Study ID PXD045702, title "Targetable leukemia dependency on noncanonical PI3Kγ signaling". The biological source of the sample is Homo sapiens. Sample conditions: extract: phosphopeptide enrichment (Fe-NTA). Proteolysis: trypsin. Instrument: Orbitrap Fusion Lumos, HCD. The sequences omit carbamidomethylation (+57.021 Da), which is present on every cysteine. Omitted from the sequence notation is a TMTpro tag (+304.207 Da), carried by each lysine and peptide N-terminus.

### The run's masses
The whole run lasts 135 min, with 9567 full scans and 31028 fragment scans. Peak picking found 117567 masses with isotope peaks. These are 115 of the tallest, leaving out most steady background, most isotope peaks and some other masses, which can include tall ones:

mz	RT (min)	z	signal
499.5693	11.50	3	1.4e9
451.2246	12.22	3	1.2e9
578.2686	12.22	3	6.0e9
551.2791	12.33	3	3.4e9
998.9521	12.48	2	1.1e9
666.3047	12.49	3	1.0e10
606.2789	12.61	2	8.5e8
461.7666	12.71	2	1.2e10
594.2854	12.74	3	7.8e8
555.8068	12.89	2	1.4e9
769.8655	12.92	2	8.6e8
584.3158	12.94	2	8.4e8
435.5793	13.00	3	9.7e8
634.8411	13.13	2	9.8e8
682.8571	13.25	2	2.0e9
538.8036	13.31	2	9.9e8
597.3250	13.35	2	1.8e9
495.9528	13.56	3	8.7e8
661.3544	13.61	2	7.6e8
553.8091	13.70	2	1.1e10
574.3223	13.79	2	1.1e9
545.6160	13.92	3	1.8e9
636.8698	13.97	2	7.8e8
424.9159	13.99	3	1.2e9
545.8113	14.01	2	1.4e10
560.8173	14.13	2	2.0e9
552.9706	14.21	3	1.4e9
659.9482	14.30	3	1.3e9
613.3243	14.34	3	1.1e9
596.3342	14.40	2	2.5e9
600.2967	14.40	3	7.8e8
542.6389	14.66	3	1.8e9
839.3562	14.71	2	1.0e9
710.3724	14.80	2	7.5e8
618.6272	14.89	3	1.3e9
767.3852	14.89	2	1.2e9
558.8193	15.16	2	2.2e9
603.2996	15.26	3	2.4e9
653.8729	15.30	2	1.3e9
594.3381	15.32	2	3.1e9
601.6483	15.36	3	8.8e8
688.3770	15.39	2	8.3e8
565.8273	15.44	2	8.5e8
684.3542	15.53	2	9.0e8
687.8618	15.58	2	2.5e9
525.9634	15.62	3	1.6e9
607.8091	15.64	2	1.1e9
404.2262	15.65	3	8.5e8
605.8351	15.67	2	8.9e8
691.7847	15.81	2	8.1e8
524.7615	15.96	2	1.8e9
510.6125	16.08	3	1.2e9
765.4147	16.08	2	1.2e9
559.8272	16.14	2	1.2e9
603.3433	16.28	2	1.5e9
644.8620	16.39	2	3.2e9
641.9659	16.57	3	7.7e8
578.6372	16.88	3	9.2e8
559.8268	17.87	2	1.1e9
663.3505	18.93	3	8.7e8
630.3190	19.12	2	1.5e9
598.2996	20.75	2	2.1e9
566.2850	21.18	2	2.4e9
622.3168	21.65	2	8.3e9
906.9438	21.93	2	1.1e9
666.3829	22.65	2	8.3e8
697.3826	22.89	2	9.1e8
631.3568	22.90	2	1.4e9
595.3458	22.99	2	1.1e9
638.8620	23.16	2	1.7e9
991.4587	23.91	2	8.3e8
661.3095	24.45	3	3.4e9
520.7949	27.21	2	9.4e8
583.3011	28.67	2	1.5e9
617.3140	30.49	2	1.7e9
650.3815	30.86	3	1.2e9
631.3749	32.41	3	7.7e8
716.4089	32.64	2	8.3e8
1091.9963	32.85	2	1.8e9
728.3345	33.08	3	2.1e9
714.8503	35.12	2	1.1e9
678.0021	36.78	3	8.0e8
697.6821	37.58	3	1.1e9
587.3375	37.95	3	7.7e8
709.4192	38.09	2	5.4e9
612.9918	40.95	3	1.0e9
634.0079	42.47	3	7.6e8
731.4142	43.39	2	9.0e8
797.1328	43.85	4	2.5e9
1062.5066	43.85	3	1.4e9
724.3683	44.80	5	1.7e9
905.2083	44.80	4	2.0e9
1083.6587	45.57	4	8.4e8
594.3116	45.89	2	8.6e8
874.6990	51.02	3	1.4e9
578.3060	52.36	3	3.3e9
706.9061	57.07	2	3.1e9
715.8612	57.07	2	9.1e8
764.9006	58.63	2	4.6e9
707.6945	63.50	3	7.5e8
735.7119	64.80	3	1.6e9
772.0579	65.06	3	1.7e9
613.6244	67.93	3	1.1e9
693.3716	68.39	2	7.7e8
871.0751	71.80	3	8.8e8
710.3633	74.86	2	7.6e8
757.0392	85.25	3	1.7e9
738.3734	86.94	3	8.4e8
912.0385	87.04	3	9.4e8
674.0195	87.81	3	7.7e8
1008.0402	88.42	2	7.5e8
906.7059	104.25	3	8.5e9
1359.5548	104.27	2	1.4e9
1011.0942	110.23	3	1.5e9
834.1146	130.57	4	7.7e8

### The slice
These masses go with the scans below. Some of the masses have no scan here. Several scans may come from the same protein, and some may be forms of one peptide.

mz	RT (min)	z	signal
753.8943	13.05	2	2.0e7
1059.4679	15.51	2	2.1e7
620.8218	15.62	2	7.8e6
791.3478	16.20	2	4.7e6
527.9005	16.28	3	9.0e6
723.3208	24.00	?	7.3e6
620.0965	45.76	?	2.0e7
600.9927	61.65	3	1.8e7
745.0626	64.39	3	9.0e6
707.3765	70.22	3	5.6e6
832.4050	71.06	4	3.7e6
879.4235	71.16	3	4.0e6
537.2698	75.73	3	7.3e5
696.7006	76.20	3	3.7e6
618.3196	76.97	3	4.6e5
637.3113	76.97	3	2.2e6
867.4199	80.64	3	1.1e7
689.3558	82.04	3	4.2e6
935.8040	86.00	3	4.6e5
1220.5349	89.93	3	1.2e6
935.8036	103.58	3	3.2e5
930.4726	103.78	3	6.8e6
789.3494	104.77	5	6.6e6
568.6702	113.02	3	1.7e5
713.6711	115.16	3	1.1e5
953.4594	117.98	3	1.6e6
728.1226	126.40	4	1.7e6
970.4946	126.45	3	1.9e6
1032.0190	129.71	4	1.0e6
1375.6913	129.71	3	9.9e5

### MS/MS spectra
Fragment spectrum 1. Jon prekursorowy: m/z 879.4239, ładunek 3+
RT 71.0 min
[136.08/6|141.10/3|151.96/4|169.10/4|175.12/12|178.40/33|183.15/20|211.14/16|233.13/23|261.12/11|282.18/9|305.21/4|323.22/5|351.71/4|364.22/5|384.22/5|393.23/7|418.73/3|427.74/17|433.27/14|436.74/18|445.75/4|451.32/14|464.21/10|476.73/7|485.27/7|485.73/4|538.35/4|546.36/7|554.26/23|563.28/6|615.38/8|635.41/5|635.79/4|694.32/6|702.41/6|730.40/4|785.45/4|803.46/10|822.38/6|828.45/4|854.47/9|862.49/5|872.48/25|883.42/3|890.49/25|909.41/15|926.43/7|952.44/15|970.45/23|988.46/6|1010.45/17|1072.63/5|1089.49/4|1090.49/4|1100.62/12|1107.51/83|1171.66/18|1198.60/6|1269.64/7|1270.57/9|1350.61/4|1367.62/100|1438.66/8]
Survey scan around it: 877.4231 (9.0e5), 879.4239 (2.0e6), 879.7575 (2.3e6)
Interpreted peaks: immonium Y 136.08 | int AP-CO 141.10 | int AP 169.10 | y1 175.12 | int PL-CO 183.15 | int PL 211.14 | int PY-CO 233.13 | int PY 261.12 | int PLA 282.18 | whole tag 305.21 | b1 433.27 | y4 464.21 | b2 546.36 | y10 2+ 554.26 | y5 563.28 | b3-H3PO4 615.38 | y11 2+ 635.79 | y6 694.32 | b4-H3PO4 702.41 | b5-H3PO4 803.46 | y7 822.38 | b5-H2O 883.42 | b6-H3PO4 890.49 | y8 909.41 | b6-H2O 970.45 | b6 988.46 | y9 1010.45 | y10-H2O 1089.49 | y10-NH3 1090.49 | b8-H3PO4 1100.62 | y10 1107.51 | b9-H3PO4 1171.66 | b8 1198.60 | b9 1269.64 | y11 1270.57 | y12-NH3 1350.61 | y12 1367.62 | y13 1438.66
Match: QLS(ph)STSPLAPYPTSQMVSSDR (leaning, 80%) or QLSS(ph)TSPLAPYPTSQMVSSDR (doubtful, 15%)
The fragments leave the site open.
Source protein: CREB-regulated transcription coactivator 3 (CRTC3, Q6UUV7)

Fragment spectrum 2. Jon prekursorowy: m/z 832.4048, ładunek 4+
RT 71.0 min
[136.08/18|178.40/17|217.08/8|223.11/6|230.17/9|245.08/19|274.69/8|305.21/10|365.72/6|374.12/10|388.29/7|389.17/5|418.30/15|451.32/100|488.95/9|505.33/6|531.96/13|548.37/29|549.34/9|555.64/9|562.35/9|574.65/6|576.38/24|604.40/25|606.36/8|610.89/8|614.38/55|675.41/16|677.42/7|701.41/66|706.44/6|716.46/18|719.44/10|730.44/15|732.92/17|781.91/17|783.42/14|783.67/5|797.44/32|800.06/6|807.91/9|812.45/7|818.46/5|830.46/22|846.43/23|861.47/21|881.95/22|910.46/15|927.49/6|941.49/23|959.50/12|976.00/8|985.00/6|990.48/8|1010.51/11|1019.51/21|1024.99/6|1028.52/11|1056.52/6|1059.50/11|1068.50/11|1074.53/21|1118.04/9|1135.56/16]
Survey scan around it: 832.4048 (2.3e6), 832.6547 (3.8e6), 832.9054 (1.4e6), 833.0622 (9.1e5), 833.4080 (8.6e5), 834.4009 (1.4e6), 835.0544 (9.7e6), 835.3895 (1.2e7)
Interpreted peaks: immonium Y 136.08 | int ES 217.08 | int ED 245.08 | whole tag 305.21 | int EDE 374.12 | int SSVD 389.17 | b1 418.30 | y1 451.32 | b2 549.34 | b5 2+ 576.38 | b3 606.36 | b6-H3PO4 2+ 610.89 | y2 614.38 | b7-H3PO4 2+ 675.41 | y3 701.41 | b4 719.44 | b8-H3PO4 2+ 732.92 | b8 2+ 781.91 | b9-H3PO4 2+ 797.44 | precursor-H3PO4 4+ 807.91 | y4-H2O 812.45 | y4 830.46 | b9 2+ 846.43 | b11-H3PO4 2+ 861.47 | b10 2+ 881.95 | b11 2+ 910.46 | y5-H2O 941.49 | y5 959.50 | b13-H3PO4 2+ 985.00 | b12 2+ 990.48 | b13-H2O 2+ 1024.99 | b14-H3PO4 2+ 1028.52 | y6-H2O 1056.52 | b14-H2O 2+ 1068.50 | y6 1074.53 | b15-H2O 2+ 1118.04 | b16-H3PO4 2+ 1135.56
Match: LMGIKS(ph)EDEAGCSSVDEESYK (confident, 99%)
Source protein: Arginine/serine-rich coiled-coil protein 2 (RSRC2, Q7L4I2)

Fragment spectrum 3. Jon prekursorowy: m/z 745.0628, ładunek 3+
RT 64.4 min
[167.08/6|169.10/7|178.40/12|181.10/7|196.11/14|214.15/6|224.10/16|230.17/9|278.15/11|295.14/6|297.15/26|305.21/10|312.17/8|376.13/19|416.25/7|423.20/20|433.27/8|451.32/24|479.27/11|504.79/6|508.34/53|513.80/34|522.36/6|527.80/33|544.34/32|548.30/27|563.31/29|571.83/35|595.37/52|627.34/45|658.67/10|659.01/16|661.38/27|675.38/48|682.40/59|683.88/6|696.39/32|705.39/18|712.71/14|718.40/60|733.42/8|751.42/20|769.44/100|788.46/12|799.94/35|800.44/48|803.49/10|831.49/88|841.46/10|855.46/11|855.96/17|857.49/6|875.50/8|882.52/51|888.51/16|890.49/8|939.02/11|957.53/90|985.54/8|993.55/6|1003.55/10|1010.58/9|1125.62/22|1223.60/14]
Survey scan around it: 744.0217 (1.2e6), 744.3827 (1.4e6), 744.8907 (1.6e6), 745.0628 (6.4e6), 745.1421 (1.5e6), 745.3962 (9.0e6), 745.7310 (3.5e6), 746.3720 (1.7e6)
Interpreted peaks: int PA 169.10 | int PAQ 297.15 | whole tag 305.21 | b1 433.27 | y1 451.32 | y2 508.34 | b2 548.30 | y3 595.37 | b3 661.38 | y4 682.40 | b4 718.40 | y5-H2O 751.42 | y5 769.44 | a5 803.49 | b5 831.49 | y6 882.52 | b6 888.51 | b7-H3PO4 957.53 | y7-NH3 993.55 | y7 1010.58 | b9-H3PO4 1125.62 | b9 1223.60
Match: QDLGLGS(ph)PAQLSSSGK (confident, 99%)
Source protein: Transcription factor 12 (TCF12, Q99081)

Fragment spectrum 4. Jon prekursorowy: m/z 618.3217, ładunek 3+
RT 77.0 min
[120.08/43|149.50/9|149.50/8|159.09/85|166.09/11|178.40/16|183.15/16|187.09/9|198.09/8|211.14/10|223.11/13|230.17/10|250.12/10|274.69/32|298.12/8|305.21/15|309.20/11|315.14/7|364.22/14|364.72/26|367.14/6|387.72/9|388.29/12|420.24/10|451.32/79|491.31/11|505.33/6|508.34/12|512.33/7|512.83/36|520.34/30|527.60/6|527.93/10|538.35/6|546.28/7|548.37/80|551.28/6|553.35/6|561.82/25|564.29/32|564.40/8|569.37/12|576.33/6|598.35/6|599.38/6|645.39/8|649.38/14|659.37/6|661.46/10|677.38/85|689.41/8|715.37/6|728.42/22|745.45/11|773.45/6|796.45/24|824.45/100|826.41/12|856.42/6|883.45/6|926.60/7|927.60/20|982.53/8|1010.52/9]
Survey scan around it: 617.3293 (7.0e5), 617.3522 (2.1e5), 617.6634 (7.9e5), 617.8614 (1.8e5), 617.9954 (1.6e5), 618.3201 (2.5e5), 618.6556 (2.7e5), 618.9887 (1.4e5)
Interpreted peaks: immonium F 120.08 | immonium W 159.09 | y2 2+ 274.69 | whole tag 305.21 | y3-H3PO4 2+ 309.20 | int WQ 315.14 | b1 420.24 | y1 451.32 | b3-H2O 546.28 | y2 548.37 | b3 564.29 | a4 649.38 | b4-H2O 659.37 | b4 677.38 | y3 715.37 | y4-H3PO4 745.45 | a5 796.45 | b5 824.45 | y4-NH3 826.41 | a6 982.53 | b6 1010.52
Match: DGSLFWQS(ph)PK (confident, 99%)
Source protein: Ubiquitin-like modifier-activating enzyme 6 (UBA6, A0AVT1)

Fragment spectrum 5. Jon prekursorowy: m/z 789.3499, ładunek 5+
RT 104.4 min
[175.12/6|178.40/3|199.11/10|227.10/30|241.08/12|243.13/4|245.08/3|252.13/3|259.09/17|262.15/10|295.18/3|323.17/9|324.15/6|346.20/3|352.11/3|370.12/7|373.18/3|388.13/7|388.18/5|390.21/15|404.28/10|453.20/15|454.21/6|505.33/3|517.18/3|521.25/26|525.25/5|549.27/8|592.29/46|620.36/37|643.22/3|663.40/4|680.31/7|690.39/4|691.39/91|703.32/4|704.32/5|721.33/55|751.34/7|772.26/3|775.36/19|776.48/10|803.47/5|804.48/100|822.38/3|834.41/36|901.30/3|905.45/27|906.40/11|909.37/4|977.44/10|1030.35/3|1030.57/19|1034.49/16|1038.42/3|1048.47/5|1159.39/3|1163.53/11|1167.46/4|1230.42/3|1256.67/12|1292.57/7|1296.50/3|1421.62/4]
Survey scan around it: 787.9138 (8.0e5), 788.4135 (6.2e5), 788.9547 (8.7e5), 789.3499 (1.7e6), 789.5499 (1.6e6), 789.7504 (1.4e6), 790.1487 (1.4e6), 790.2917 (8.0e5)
Interpreted peaks: y1 175.12 | int PE-CO 199.11 | int PE 227.10 | int EE-H2O 241.08 | int LE 243.13 | int ED 245.08 | int PPG 252.13 | int EE 259.09 | y2 262.15 | int PPGA 323.17 | int PEP 324.15 | int EEE-H2O 370.12 | y3-NH3 373.18 | int EEE 388.13 | y3 390.21 | b1 404.28 | int PEPE 453.20 | int PPGAM 454.21 | b2 505.33 | int EEEE 517.18 | y4 521.25 | int PPGAMA 525.25 | int PEPPGA 549.27 | y5 592.29 | b3 620.36 | a4 663.40 | b4 691.39 | y6-H2O 703.32 | y6-H2O 13C 704.32 | y6 721.33 | a5 776.48 | b5 804.48 | y7 834.41 | y8 905.45 | b7 1030.57 | y9 1034.49 | y10 1163.53 | b9 1256.67 | y11 1292.57 | y12 1421.62
Match: VTDALPEPEPPGAMAAS(ph)EDEEEEEEALEAMQSR isolated at M+1 (confident, 99%)
Source protein: Charged multivesicular body protein 3 (CHMP3, Q9Y3E7)

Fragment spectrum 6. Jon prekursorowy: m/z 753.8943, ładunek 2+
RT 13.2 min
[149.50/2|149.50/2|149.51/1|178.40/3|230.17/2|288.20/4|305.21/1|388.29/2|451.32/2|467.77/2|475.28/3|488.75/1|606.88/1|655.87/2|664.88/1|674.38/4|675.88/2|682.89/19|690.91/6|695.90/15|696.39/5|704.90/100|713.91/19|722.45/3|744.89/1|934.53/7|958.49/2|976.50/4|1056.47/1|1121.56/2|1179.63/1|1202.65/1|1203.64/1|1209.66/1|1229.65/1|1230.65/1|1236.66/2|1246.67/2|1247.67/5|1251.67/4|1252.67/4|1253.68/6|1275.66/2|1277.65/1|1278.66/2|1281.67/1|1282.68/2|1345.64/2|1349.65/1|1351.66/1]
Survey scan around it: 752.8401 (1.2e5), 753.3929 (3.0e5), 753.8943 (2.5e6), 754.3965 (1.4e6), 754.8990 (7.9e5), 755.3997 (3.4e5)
Interpreted peaks: whole tag 305.21 | y1 451.32 | y5 2+ 467.77 | b2-H3PO4 475.28 | precursor-H3PO4 2+ 704.90 | y3 722.45 | precursor-H2O 2+ 744.89 | y5 934.53 | b6-H3PO4 958.49 | b6 1056.47
Match: TS(ph)PDRDK (leaning, 65%) or T(ph)SPDRDK (doubtful, 15%)
The fragments leave the site open.
Source protein: Arginine/serine-rich coiled-coil protein 2 (RSRC2, Q7L4I2), if the peptide is right

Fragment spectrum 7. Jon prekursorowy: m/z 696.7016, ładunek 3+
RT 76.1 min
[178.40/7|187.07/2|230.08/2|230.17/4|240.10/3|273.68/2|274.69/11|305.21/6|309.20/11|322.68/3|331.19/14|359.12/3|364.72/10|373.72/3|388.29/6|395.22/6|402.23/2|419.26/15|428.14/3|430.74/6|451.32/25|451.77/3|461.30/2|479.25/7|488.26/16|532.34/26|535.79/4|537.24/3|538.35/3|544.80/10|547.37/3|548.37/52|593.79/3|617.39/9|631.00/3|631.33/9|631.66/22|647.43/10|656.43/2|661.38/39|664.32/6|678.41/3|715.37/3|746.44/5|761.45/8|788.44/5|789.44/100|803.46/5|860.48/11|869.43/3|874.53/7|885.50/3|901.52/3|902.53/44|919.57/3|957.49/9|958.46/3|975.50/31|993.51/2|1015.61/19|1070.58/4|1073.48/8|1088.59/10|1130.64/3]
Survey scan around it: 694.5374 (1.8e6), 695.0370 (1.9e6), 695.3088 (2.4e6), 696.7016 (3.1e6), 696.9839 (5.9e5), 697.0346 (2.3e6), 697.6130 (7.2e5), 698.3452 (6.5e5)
Interpreted peaks: nothing assigned
Match: none found

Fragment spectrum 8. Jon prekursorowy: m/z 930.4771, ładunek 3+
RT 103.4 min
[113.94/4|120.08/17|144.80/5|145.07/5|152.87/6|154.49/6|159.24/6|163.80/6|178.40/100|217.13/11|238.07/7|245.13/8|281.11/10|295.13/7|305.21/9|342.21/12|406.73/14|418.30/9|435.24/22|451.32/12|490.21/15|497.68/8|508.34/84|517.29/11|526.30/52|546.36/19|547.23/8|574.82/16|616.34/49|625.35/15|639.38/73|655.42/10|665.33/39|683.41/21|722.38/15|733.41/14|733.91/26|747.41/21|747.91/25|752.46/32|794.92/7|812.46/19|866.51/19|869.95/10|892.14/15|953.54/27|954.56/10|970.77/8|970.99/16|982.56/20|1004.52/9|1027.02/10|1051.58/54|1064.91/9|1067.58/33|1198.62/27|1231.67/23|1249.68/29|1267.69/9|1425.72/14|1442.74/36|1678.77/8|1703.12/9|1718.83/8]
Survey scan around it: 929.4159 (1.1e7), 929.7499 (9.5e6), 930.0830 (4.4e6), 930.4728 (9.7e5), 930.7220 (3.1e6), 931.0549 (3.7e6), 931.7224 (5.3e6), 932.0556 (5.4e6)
Interpreted peaks: immonium F 120.08 | int PF-CO 217.13 | int PF 245.13 | whole tag 305.21 | b4 2+ 342.21 | b5 2+ 406.73 | b1 418.30 | b6 2+ 435.24 | y1 451.32 | int PFMN 490.21 | y2 508.34 | b8-H3PO4 2+ 526.30 | b3 546.36 | b9-H3PO4 2+ 574.82 | b10-H3PO4 2+ 625.35 | y3 639.38 | a4 655.42 | b10-H2O 2+ 665.33 | b4 683.41 | b12-H3PO4 2+ 747.41 | b12-H3PO4 2+ 13C 747.91 | y4 752.46 | b5 812.46 | y5 866.51 | b14-H3PO4 2+ 869.95 | y6 953.54 | a7 954.56 | b7 982.56 | b17-H3PO4 2+ 1027.02 | b8-H3PO4 1051.58 | y7 1067.58 | y8 1198.62 | b10-H3PO4 1249.68 | y10-NH3 1425.72 | y10 1442.74
Match: LGAHEGLS(ph)PTPFMNSNLMGK (fairly confident, 90%)
Source protein: Transcription factor 12 (TCF12, Q99081)

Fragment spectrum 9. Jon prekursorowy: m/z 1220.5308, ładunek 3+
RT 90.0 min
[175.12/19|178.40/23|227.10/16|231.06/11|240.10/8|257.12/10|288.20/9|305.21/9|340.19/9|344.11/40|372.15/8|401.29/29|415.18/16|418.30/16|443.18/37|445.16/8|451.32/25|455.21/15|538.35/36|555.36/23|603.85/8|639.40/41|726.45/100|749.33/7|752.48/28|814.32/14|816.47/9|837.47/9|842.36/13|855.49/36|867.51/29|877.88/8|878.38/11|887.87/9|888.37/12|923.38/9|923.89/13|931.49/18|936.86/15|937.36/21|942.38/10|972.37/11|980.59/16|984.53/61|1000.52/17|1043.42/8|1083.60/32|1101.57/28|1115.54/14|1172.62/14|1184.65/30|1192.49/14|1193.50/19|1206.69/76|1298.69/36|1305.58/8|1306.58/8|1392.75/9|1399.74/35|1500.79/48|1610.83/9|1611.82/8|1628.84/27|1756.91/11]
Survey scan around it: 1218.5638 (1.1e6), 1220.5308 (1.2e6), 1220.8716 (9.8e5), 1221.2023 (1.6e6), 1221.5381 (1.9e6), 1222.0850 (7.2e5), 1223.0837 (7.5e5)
Interpreted peaks: y1 175.12 | whole tag 305.21 | b6 837.47 | b7 1000.52 | b8 1101.57 | y10 1192.49 | y10 13C 1193.50 | y11 1305.58 | y11 13C 1306.58
Match: SISGSTYTPS(ph)EAGNELDMELGEEEVEEESR isolated at M+1 (tentative, 50%) or SISGSTYT(ph)PSEAGNELDMELGEEEVEEESR isolated at M+1 (doubtful, 5%)
The fragments leave the site open.
Source protein: Repressor of RNA polymerase III transcription MAF1 homolog (MAF1, Q9H063), if the peptide is right

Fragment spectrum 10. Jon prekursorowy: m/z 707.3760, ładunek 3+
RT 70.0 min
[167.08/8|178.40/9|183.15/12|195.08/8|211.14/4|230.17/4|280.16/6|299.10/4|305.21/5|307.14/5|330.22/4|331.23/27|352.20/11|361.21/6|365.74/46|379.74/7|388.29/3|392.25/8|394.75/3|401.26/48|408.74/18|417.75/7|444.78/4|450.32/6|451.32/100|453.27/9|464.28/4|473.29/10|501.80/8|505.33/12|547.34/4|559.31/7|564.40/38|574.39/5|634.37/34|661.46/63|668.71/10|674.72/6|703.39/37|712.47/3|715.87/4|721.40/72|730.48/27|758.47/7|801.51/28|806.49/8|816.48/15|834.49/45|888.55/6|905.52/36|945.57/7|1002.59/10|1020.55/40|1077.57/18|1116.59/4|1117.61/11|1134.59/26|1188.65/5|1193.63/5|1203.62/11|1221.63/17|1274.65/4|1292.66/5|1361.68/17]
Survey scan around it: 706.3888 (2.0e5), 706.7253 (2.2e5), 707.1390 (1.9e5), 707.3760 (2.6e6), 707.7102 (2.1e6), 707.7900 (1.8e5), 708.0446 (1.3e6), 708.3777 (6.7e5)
Interpreted peaks: int PI-CO 183.15 | int PI 211.14 | whole tag 305.21 | y3 2+ 331.23 | y4-H3PO4 2+ 365.74 | b1 392.25 | y5-H3PO4 2+ 401.26 | y6-H3PO4 2+ 444.78 | y1 451.32 | y7-H3PO4 2+ 473.29 | y8-H3PO4 2+ 501.80 | b2 505.33 | y9-H3PO4 2+ 559.31 | y2 564.40 | b3 634.37 | y3 661.46 | precursor-H3PO4 3+ 674.72 | b4-H2O 703.39 | b4 721.40 | y4-H3PO4 730.48 | y5-H3PO4 801.51 | a5 806.49 | b5-H2O 816.48 | b5 834.49 | y6-H3PO4 888.55 | b6 905.52 | y7-H3PO4 945.57 | y8-H3PO4 1002.59 | b7 1020.55 | b8 1077.57 | b9-H2O 1116.59 | y9-H3PO4 1117.61 | b9 1134.59 | y10-H3PO4 1188.65 | a10 1193.63 | b10-H2O 1203.62 | b10 1221.63 | b11-H2O 1274.65 | b11 1292.66 | b12-H3PO4 1361.68
Match: SLESLADGGSAS(ph)PIK (confident, 99%)
Source protein: Fanconi anemia group E protein (FANCE, Q9HB96)

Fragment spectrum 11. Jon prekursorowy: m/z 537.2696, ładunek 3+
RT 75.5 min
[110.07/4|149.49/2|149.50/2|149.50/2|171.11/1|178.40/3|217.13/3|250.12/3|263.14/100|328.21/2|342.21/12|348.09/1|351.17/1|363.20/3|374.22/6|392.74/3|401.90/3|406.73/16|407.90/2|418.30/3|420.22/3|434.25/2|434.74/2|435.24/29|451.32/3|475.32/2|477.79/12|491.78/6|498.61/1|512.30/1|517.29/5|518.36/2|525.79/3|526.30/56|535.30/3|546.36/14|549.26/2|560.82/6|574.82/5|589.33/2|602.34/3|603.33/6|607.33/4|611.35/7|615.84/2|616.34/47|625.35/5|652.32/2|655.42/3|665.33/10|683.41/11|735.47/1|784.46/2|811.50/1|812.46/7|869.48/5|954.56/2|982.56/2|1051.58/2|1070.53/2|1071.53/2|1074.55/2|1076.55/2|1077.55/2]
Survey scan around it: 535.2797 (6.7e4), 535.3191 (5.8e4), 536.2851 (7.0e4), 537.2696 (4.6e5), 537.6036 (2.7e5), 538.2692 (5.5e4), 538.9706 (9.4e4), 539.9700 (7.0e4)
Relative to scan 8, the neutral mass is about 1179.62 Da lighter. Recurring here: that scan's b1, b3, b4, b4 2+, b5, b5 2+, b6 2+ and b7.
Interpreted peaks: immonium H 110.07 | int GL 171.11 | y2 263.14 | b4 2+ 342.21 | b5 2+ 406.73 | b1 418.30 | b6 2+ 435.24 | b2 475.32 | b7 2+ 491.78 | a3 518.36 | b8-H3PO4 2+ 526.30 | b3 546.36 | b9-H3PO4 2+ 574.82 | b10-H3PO4 2+ 625.35 | a4 655.42 | b10-H2O 2+ 665.33 | b4 683.41 | a5 784.46 | b5 812.46 | b6 869.48 | a7 954.56 | b7 982.56 | b8-H3PO4 1051.58
Match: LGAHEGLS(ph)PTPF (confident, 98%)
Source protein: Transcription factor 12 (TCF12, Q99081)

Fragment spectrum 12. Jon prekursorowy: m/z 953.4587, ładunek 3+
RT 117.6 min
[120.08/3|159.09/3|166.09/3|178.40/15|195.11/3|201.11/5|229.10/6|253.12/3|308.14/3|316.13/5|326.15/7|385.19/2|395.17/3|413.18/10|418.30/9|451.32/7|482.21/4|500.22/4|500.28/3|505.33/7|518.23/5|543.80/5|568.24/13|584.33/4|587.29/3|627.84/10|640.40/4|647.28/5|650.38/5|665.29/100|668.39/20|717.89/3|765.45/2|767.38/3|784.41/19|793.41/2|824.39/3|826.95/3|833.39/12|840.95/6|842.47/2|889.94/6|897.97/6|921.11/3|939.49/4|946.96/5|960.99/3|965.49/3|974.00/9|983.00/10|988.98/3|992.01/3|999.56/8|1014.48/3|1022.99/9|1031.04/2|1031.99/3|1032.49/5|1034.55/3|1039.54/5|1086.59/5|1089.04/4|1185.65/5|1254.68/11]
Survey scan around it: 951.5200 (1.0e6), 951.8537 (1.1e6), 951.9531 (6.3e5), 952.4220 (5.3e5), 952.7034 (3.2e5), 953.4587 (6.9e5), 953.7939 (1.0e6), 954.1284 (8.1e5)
Interpreted peaks: immonium F 120.08 | y1 166.09 | int PP 195.11 | int PM-CO 201.11 | int PM 229.10 | y2 253.12 | int PMS 316.13 | int PPM 326.15 | int PPMS 413.18 | b1 418.30 | int PPMSS 500.22 | b6 2+ 500.28 | b2 505.33 | b7 2+ 543.80 | y5 568.24 | b8-H2O 2+ 584.33 | b9-H3PO4 2+ 627.84 | a3 640.40 | y6-H2O 647.28 | b3-H2O 650.38 | y6 665.29 | b3 668.39 | b4 765.45 | b12-H3PO4 2+ 784.41 | b12-H2O 2+ 824.39 | b12 2+ 833.39 | b13-H3PO4 2+ 840.95 | b13 2+ 889.94 | b14-H3PO4 2+ 897.97 | b14 2+ 946.96 | b15-NH3 2+ 988.98 | b16-H3PO4 2+ 992.01 | b6 999.56 | b16-H2O 2+ 1031.99 | b16-H2O 2+ 13C 1032.49 | b7 1086.59 | b8 1185.65 | b9-H3PO4 1254.68
Match: LSYPPHSVS(ph)PTDINTSLPPMSSF (confident, 99%)
Source protein: Transcription factor 12 (TCF12, Q99081)

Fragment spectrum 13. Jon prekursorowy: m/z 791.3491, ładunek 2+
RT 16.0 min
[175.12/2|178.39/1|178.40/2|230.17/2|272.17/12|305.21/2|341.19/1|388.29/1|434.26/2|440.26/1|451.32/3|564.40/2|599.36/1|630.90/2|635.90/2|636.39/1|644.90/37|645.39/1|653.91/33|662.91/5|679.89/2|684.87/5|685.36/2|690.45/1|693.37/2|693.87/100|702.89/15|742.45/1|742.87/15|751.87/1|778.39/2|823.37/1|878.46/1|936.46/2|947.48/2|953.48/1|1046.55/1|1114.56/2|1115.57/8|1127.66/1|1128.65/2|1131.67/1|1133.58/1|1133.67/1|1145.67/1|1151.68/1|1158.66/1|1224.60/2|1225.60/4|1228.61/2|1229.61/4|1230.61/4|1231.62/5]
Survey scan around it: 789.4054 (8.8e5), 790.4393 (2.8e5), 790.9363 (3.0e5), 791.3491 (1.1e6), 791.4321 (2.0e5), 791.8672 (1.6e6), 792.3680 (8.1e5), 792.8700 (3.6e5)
Interpreted peaks: y1 175.12 | y2 272.17 | whole tag 305.21 | y3-H3PO4 341.19 | b1 434.26 | y4-H3PO4 440.26 | b4 778.39
Match: EQSEVS(ph)VS(ph)PR (fairly confident, 85%) or EQS(ph)EVSVS(ph)PR (doubtful, 5%)
The fragments leave the site open.
Source protein: Arginine/serine-rich coiled-coil protein 2 (RSRC2, Q7L4I2)

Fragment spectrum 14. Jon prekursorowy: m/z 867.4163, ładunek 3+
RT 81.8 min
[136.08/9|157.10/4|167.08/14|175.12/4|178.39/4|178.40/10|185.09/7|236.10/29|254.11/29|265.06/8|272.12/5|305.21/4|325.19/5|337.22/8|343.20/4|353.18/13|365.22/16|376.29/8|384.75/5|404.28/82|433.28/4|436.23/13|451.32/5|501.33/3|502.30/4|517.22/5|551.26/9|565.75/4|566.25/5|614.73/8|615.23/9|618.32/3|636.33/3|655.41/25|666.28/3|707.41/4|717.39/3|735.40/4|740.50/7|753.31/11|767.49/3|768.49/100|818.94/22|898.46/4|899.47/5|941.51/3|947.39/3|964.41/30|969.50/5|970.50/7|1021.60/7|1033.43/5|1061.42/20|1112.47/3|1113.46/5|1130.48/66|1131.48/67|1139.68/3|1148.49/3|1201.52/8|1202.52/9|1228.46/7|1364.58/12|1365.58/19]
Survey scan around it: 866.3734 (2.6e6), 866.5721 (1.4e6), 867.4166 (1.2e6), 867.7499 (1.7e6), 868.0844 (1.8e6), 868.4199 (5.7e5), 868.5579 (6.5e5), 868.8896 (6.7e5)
Interpreted peaks: immonium Y 136.08 | int PS-CO 157.10 | int PS-H2O 167.08 | y1 175.12 | int PS 185.09 | int PSS-H2O 254.11 | int PS(ph) 265.06 | int PSS 272.12 | whole tag 305.21 | int PPGL 365.22 | a1 376.29 | b1 404.28 | y3 436.23 | b2 501.33 | y9-H3PO4 2+ 517.22 | y4 551.26 | y10-H3PO4 2+ 565.75 | y10-H3PO4 2+ 13C 566.25 | y10 2+ 614.73 | y10 2+ 13C 615.23 | b4 655.41 | y5 666.28 | a5 740.50 | y6 753.31 | b5 768.49 | y8-NH3 947.39 | y8 964.41 | b8-H2O 1021.60 | y9-H3PO4 1033.43 | y10-H3PO4 1130.48 | y10-H3PO4 13C 1131.48 | y11-H3PO4 1201.52 | y11-H3PO4 13C 1202.52 | y10 1228.46 | y12-H3PO4 1364.58 | y12-H3PO4 13C 1365.58
Match: VPPGLPSSVYAPS(ph)PNSDDFNR (confident, 99%)
Source protein: Transcription factor 12 (TCF12, Q99081)

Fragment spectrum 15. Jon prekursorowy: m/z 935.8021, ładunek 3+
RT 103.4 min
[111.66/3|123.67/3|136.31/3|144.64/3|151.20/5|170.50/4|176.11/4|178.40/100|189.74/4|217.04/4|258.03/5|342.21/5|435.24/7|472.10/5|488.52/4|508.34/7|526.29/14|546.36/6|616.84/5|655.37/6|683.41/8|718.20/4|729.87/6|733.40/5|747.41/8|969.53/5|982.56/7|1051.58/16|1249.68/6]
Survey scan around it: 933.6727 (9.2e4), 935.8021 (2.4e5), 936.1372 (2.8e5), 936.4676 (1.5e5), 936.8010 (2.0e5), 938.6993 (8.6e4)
Against scan 8, the neutral mass is about 15.97 Da heavier. Shared peaks include scan 8's b3, b4, b4 2+, b6 2+, b7 and y2. Shifted by that mass: that scan's y6 to 969.53.
Interpreted peaks: b4 2+ 342.21 | b6 2+ 435.24 | y2 508.34 | b8-H3PO4 2+ 526.29 | b3 546.36 | y3 655.37 | b4 683.41 | y10 2+ 729.87 | b12-H3PO4 2+ 747.41 | y6 969.53 | b7 982.56 | b8-H3PO4 1051.58 | b10-H3PO4 1249.68
Match: LGAHEGLS(ph)PTPFMNSNLM(ox)GK (confident, 98%)
Source protein: Transcription factor 12 (TCF12, Q99081)

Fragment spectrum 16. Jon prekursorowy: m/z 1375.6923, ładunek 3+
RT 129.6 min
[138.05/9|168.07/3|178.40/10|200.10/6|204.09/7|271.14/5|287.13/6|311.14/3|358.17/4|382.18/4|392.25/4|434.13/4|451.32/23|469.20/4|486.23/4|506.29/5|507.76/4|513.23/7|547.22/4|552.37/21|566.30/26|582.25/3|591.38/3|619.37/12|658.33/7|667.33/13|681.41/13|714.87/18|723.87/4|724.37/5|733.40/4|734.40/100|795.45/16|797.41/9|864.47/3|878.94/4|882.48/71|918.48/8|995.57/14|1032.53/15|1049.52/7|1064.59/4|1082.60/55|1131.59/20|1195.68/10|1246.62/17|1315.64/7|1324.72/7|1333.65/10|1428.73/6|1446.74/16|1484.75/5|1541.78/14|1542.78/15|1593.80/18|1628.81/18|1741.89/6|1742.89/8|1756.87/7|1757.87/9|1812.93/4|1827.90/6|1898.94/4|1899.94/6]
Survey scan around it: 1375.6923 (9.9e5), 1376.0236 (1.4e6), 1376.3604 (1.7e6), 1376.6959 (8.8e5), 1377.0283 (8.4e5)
Interpreted peaks: int AQ 200.10 | int AAQ 271.14 | int QAS 287.13 | int FY 311.14 | int AQAS 358.17 | int FYA 382.18 | b1 392.25 | int SGCE 434.13 | y1 451.32 | b2 506.29 | int PSNVD 513.23 | y2 552.37 | a3 591.38 | b3 619.37 | y3 681.41 | b4 734.40 | y4 795.45 | y5-H2O 864.47 | y5 882.48 | b6 918.48 | y6 995.57 | b7 1032.53 | y7-H2O 1064.59 | y7 1082.60 | b8 1131.59 | y8 1195.68 | b9 1246.62 | b10-H2O 1315.64 | y9 1324.72 | b10 1333.65 | b11-H2O 1428.73 | b11 1446.74 | y10 1484.75 | y11 1541.78 | y11 13C 1542.78 | b12 1593.80 | y12 1628.81 | y13 1741.89 | y13 13C 1742.89 | b13 1756.87 | b13 13C 1757.87 | y14 1812.93 | b14 1827.90 | b15 1898.94 | b15 13C 1899.94
Match: SNLDPSNVDSLFYAAQASQALSGCEISISNETK (confident, 99%)
Source protein: Dolichyl-diphosphooligosaccharide--protein glycosyltransferase subunit 2 (RPN2, P04844)

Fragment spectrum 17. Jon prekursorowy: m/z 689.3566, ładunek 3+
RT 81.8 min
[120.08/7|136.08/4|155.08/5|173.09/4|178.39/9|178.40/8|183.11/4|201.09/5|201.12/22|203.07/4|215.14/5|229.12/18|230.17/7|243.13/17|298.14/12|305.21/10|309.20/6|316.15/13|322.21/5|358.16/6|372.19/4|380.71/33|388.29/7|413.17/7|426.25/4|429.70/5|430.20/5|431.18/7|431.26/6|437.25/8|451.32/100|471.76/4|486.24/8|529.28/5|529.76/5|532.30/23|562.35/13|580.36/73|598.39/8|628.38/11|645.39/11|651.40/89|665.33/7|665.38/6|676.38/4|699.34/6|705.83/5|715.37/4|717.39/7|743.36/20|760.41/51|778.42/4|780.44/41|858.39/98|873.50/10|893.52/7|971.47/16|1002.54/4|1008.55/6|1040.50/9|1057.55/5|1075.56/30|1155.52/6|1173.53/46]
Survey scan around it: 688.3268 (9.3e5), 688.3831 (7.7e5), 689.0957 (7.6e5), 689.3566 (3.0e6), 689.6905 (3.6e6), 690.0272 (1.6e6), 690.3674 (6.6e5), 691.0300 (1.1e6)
Interpreted peaks: int EA-CO 173.09 | int LS-H2O 183.11 | int EA 201.09 | int LS 201.12 | int SD 203.07 | int TL 215.14 | int LD 229.12 | int LE 243.13 | int DLS-H2O 298.14 | whole tag 305.21 | int DLS 316.15 | int DLE 358.16 | int DLSD 431.18 | b2-H3PO4 431.26 | y1 451.32 | b3-H3PO4 532.30 | y2-H2O 562.35 | y2 580.36 | b4-H3PO4 645.39 | y3 651.40 | a4 715.37 | b4 743.36 | b5-H3PO4 760.41 | y4 780.44 | b5 858.39 | b6-H3PO4 873.50 | y5 893.52 | b6 971.47 | y6 1008.55 | b7-H2O 1040.50 | b8-H3PO4 1075.56 | b8-H2O 1155.52 | b8 1173.53
Match: GS(ph)TLDLSDLEAEK (fairly confident, 90%) or GST(ph)LDLSDLEAEK (doubtful, 10%)
The fragments leave the site open.
Source protein: Stearoyl-CoA desaturase (SCD, O00767)

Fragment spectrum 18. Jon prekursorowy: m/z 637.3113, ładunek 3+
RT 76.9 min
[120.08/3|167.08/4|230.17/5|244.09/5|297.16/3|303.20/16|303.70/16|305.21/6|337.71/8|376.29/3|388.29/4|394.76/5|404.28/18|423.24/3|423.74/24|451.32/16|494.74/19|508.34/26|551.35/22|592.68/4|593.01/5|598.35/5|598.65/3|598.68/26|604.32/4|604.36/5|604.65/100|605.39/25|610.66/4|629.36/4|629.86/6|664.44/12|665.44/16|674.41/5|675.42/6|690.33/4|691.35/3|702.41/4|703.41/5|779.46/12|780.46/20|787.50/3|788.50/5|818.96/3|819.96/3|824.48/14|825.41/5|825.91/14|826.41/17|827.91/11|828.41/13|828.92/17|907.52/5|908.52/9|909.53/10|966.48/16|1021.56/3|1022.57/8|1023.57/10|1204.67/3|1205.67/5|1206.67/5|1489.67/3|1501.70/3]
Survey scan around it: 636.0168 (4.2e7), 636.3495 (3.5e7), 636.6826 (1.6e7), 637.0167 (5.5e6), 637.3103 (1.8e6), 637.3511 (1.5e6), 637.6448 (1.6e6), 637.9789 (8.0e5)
Interpreted peaks: nothing assigned
Match: no confident match

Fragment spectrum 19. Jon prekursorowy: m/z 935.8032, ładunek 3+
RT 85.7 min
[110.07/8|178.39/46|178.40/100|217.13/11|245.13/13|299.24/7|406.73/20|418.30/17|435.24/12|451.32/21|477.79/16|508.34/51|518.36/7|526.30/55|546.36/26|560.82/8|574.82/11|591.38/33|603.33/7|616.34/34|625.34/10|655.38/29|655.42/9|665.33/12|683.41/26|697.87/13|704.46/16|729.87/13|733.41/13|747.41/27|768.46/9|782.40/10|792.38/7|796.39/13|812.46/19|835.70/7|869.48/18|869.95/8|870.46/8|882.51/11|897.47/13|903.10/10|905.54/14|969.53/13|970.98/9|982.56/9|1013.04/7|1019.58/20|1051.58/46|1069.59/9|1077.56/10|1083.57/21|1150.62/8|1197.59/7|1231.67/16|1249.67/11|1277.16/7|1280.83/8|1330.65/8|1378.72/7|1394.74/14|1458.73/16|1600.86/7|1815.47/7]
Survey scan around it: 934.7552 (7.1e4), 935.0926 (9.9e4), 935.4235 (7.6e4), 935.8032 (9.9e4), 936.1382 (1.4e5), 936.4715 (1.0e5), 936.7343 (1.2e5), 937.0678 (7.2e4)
Same precursor as scan 15, but 18 min earlier. Shared peaks include scan 15's b3, b4, b6 2+, b7, y2, y3, y6 and y10 2+.
Interpreted peaks: immonium H 110.07 | int PF-CO 217.13 | int PF 245.13 | b5 2+ 406.73 | b1 418.30 | b6 2+ 435.24 | y1 451.32 | y2 508.34 | a3 518.36 | b8-H3PO4 2+ 526.30 | b3 546.36 | b9-H3PO4 2+ 574.82 | y3-CH4SO 591.38 | b10-H3PO4 2+ 625.34 | y3 655.38 | a4 655.42 | b10-H2O 2+ 665.33 | b4 683.41 | y10-CH4SO 2+ 697.87 | y4-CH4SO 704.46 | y10 2+ 729.87 | b12-H3PO4 2+ 747.41 | y4 768.46 | b12 2+ 796.39 | b5 812.46 | b6 869.48 | b14-H3PO4 2+ 869.95 | y5 882.51 | y6-CH4SO 905.54 | y6 969.53 | b7 982.56 | y7-CH4SO 1019.58 | b8-H3PO4 1051.58 | y7 1083.57 | y8-CH4SO 1150.62 | y8-NH3 1197.59 | b10-H3PO4 1249.67 | y10-CH4SO 1394.74 | y10 1458.73
Match: LGAHEGLS(ph)PTPFMNSNLM(ox)GK (confident, 98%)
Source protein: Transcription factor 12 (TCF12, Q99081)

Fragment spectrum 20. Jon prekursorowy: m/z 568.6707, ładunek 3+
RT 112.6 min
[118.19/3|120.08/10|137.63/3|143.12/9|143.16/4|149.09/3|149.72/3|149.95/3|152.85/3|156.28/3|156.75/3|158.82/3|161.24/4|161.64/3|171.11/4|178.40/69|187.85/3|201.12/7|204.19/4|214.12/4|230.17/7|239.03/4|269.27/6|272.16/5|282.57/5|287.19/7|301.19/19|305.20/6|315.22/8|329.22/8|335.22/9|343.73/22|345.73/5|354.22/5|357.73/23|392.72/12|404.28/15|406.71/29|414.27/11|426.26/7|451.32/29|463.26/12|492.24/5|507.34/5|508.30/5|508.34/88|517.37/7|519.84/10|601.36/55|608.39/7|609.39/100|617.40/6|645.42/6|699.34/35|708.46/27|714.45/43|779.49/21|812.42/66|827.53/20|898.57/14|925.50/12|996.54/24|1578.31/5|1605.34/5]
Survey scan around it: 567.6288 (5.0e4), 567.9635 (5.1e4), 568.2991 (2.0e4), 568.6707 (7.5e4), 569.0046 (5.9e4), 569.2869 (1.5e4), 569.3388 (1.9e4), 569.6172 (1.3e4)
Interpreted peaks: int AV-CO 143.12 | int AV 171.11 | int VT 201.12 | int AVT 272.16 | y3 2+ 305.20 | y4-H2O 2+ 345.73 | b1 404.28 | y1 451.32 | y2 508.34 | b3-H3PO4 601.36 | y3 609.39 | b3 699.34 | y4 708.46 | b4-H3PO4 714.45 | y5 779.49 | b4 812.42 | b5-H3PO4 827.53 | b6-H3PO4 898.57 | b5 925.50 | b6 996.54
Match: VS(ph)QLLAVTGK (confident, 99%)
Source protein: Core-binding factor subunit beta (CBFB, Q13951)

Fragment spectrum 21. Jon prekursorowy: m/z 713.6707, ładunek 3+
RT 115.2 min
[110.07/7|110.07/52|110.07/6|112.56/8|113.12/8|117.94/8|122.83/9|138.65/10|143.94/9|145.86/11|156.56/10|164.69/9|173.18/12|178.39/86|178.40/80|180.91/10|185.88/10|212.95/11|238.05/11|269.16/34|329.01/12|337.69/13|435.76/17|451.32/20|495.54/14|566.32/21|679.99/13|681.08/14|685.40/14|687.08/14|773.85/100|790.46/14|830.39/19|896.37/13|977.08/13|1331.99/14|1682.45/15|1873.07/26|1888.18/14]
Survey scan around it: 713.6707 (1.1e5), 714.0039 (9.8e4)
Interpreted peaks: nothing assigned
Match: no peptide assigned

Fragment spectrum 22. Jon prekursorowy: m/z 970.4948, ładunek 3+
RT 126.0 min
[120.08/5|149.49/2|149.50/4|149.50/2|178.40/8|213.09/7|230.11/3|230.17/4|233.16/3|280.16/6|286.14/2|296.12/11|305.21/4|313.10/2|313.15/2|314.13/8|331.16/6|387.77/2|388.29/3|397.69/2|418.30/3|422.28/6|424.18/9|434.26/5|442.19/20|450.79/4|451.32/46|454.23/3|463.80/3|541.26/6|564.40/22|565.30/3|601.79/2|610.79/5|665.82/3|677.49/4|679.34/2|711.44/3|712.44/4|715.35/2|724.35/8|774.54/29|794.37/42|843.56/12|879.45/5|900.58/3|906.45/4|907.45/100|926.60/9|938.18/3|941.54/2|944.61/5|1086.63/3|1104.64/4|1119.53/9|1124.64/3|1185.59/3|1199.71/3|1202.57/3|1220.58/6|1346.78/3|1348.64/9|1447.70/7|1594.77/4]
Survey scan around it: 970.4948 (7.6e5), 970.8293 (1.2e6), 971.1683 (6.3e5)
Interpreted peaks: immonium F 120.08 | int PD 213.09 | int TQ 230.11 | int PDT-H2O 296.12 | whole tag 305.21 | int PDT 314.13 | y4 2+ 387.77 | y5-H3PO4 2+ 422.28 | b1 434.26 | int PDTQ 442.19 | y1 451.32 | int PDTQV 541.26 | y2 564.40 | b2 565.30 | y3 677.49 | b3 679.34 | y4 774.54 | b4 794.37 | y5-H3PO4 843.56 | a5 879.45 | b5 907.45 | y5 941.54 | y6-H3PO4 944.61 | y7-H3PO4 1104.64 | b7 1119.53 | y7-NH3 1185.59 | b8-H2O 1202.57 | b8 1220.58 | b9 1348.64 | b10 1447.70 | b11 1594.77
Match: EMNDLPDTQVFICTS(ph)PLLK (confident, 99%)
Source protein: 5'(3')-deoxyribonucleotidase, cytosolic type (NT5C, Q8TCD5)

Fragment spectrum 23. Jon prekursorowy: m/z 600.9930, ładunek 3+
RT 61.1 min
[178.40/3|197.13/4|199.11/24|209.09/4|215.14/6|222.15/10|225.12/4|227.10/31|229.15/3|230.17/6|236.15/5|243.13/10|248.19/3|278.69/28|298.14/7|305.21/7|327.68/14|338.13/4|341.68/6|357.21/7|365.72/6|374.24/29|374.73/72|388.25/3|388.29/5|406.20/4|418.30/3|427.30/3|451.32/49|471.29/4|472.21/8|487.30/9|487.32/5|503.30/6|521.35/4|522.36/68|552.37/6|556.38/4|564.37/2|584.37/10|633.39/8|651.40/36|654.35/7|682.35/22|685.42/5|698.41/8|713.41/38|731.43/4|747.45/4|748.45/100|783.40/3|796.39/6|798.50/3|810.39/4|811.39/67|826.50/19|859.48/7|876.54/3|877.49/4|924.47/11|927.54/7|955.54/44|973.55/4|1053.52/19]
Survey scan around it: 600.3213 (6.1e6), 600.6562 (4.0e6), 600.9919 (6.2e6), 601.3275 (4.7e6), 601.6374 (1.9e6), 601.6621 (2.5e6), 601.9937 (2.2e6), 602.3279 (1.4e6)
Interpreted peaks: int EP-CO 199.11 | int EP-H2O 209.09 | int LE-CO 215.14 | int LE-H2O 225.12 | int EP 227.10 | int LE 243.13 | int PEA 298.14 | whole tag 305.21 | y4-H2O 2+ 365.72 | y4 2+ 374.73 | y1 451.32 | b2-H3PO4 471.29 | b1 472.21 | y2 522.36 | b3-H3PO4 584.37 | y3-H2O 633.39 | y3 651.40 | a3 654.35 | b3 682.35 | b4-H3PO4 713.41 | y4-NH3 731.43 | y4 748.45 | a4 783.40 | b4 811.39 | b5-H3PO4 826.50 | y5-H2O 859.48 | y5 877.49 | b5 924.47 | b6-H3PO4 955.54 | y6-NH3 973.55 | b6 1053.52
Match: S(ph)PLELEPEAK (confident, 99%)
Source protein: DNA damage-binding protein 2 (DDB2, Q92466)

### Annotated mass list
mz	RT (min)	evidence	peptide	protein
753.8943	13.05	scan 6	TS(ph)PDRDK (uncertain)	RSRC2, if the peptide is right
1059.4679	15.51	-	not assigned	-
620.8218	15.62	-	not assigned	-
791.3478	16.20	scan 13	EQSEVS(ph)VS(ph)PR (site uncertain)	RSRC2
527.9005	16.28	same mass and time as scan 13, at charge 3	EQSEVS(ph)VS(ph)PR (site uncertain)	RSRC2
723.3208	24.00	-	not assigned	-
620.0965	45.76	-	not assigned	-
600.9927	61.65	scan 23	S(ph)PLELEPEAK	DDB2
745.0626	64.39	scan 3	QDLGLGS(ph)PAQLSSSGK	TCF12
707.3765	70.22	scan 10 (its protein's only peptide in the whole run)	SLESLADGGSAS(ph)PIK	FANCE (rests on one peptide)
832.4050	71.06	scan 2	LMGIKS(ph)EDEAGCSSVDEESYK	RSRC2
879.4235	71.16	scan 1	QLS(ph)STSPLAPYPTSQMVSSDR (site uncertain)	CRTC3
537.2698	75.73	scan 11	LGAHEGLS(ph)PTPF	TCF12
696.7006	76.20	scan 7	not assigned	-
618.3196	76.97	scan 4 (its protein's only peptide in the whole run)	DGSLFWQS(ph)PK	UBA6 (rests on one peptide)
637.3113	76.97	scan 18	not assigned	-
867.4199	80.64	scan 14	VPPGLPSSVYAPS(ph)PNSDDFNR	TCF12
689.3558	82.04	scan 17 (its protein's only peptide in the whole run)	GS(ph)TLDLSDLEAEK (site uncertain)	SCD (rests on one peptide)
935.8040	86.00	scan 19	LGAHEGLS(ph)PTPFMNSNLM(ox)GK	TCF12
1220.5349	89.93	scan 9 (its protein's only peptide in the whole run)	SISGSTYTPS(ph)EAGNELDMELGEEEVEEESR isolated at M+1 (only a guess)	MAF1, if the peptide is right (rests on one peptide)
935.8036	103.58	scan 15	LGAHEGLS(ph)PTPFMNSNLM(ox)GK	TCF12
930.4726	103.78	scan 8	LGAHEGLS(ph)PTPFMNSNLMGK	TCF12
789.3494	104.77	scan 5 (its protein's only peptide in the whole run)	VTDALPEPEPPGAMAAS(ph)EDEEEEEEALEAMQSR isolated at M+1	CHMP3 (rests on one peptide)
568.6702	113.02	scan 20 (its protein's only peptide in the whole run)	VS(ph)QLLAVTGK	CBFB (rests on one peptide)
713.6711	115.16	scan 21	not assigned	-
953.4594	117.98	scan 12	LSYPPHSVS(ph)PTDINTSLPPMSSF	TCF12
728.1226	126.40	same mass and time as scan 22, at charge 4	EMNDLPDTQVFICTS(ph)PLLK	NT5C
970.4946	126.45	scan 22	EMNDLPDTQVFICTS(ph)PLLK	NT5C
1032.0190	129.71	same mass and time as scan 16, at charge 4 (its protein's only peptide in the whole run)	SNLDPSNVDSLFYAAQASQALSGCEISISNETK	RPN2 (rests on one peptide)
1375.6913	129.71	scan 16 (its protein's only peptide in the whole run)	SNLDPSNVDSLFYAAQASQALSGCEISISNETK	RPN2 (rests on one peptide)

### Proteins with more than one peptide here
- Scans 2 and 13: 2 peptides of Arginine/serine-rich coiled-coil protein 2 (RSRC2, Q7L4I2). These scans cover residues 25-34 and 371-391 of its 434 residues. Scan 6 may belong here too.
- Scans 3, 8, 11, 12, 14, 15 and 19: 5 peptides of Transcription factor 12 (TCF12, Q99081). These scans cover residues 91-110, 136-151, 186-206 and 275-297 of its 682 residues.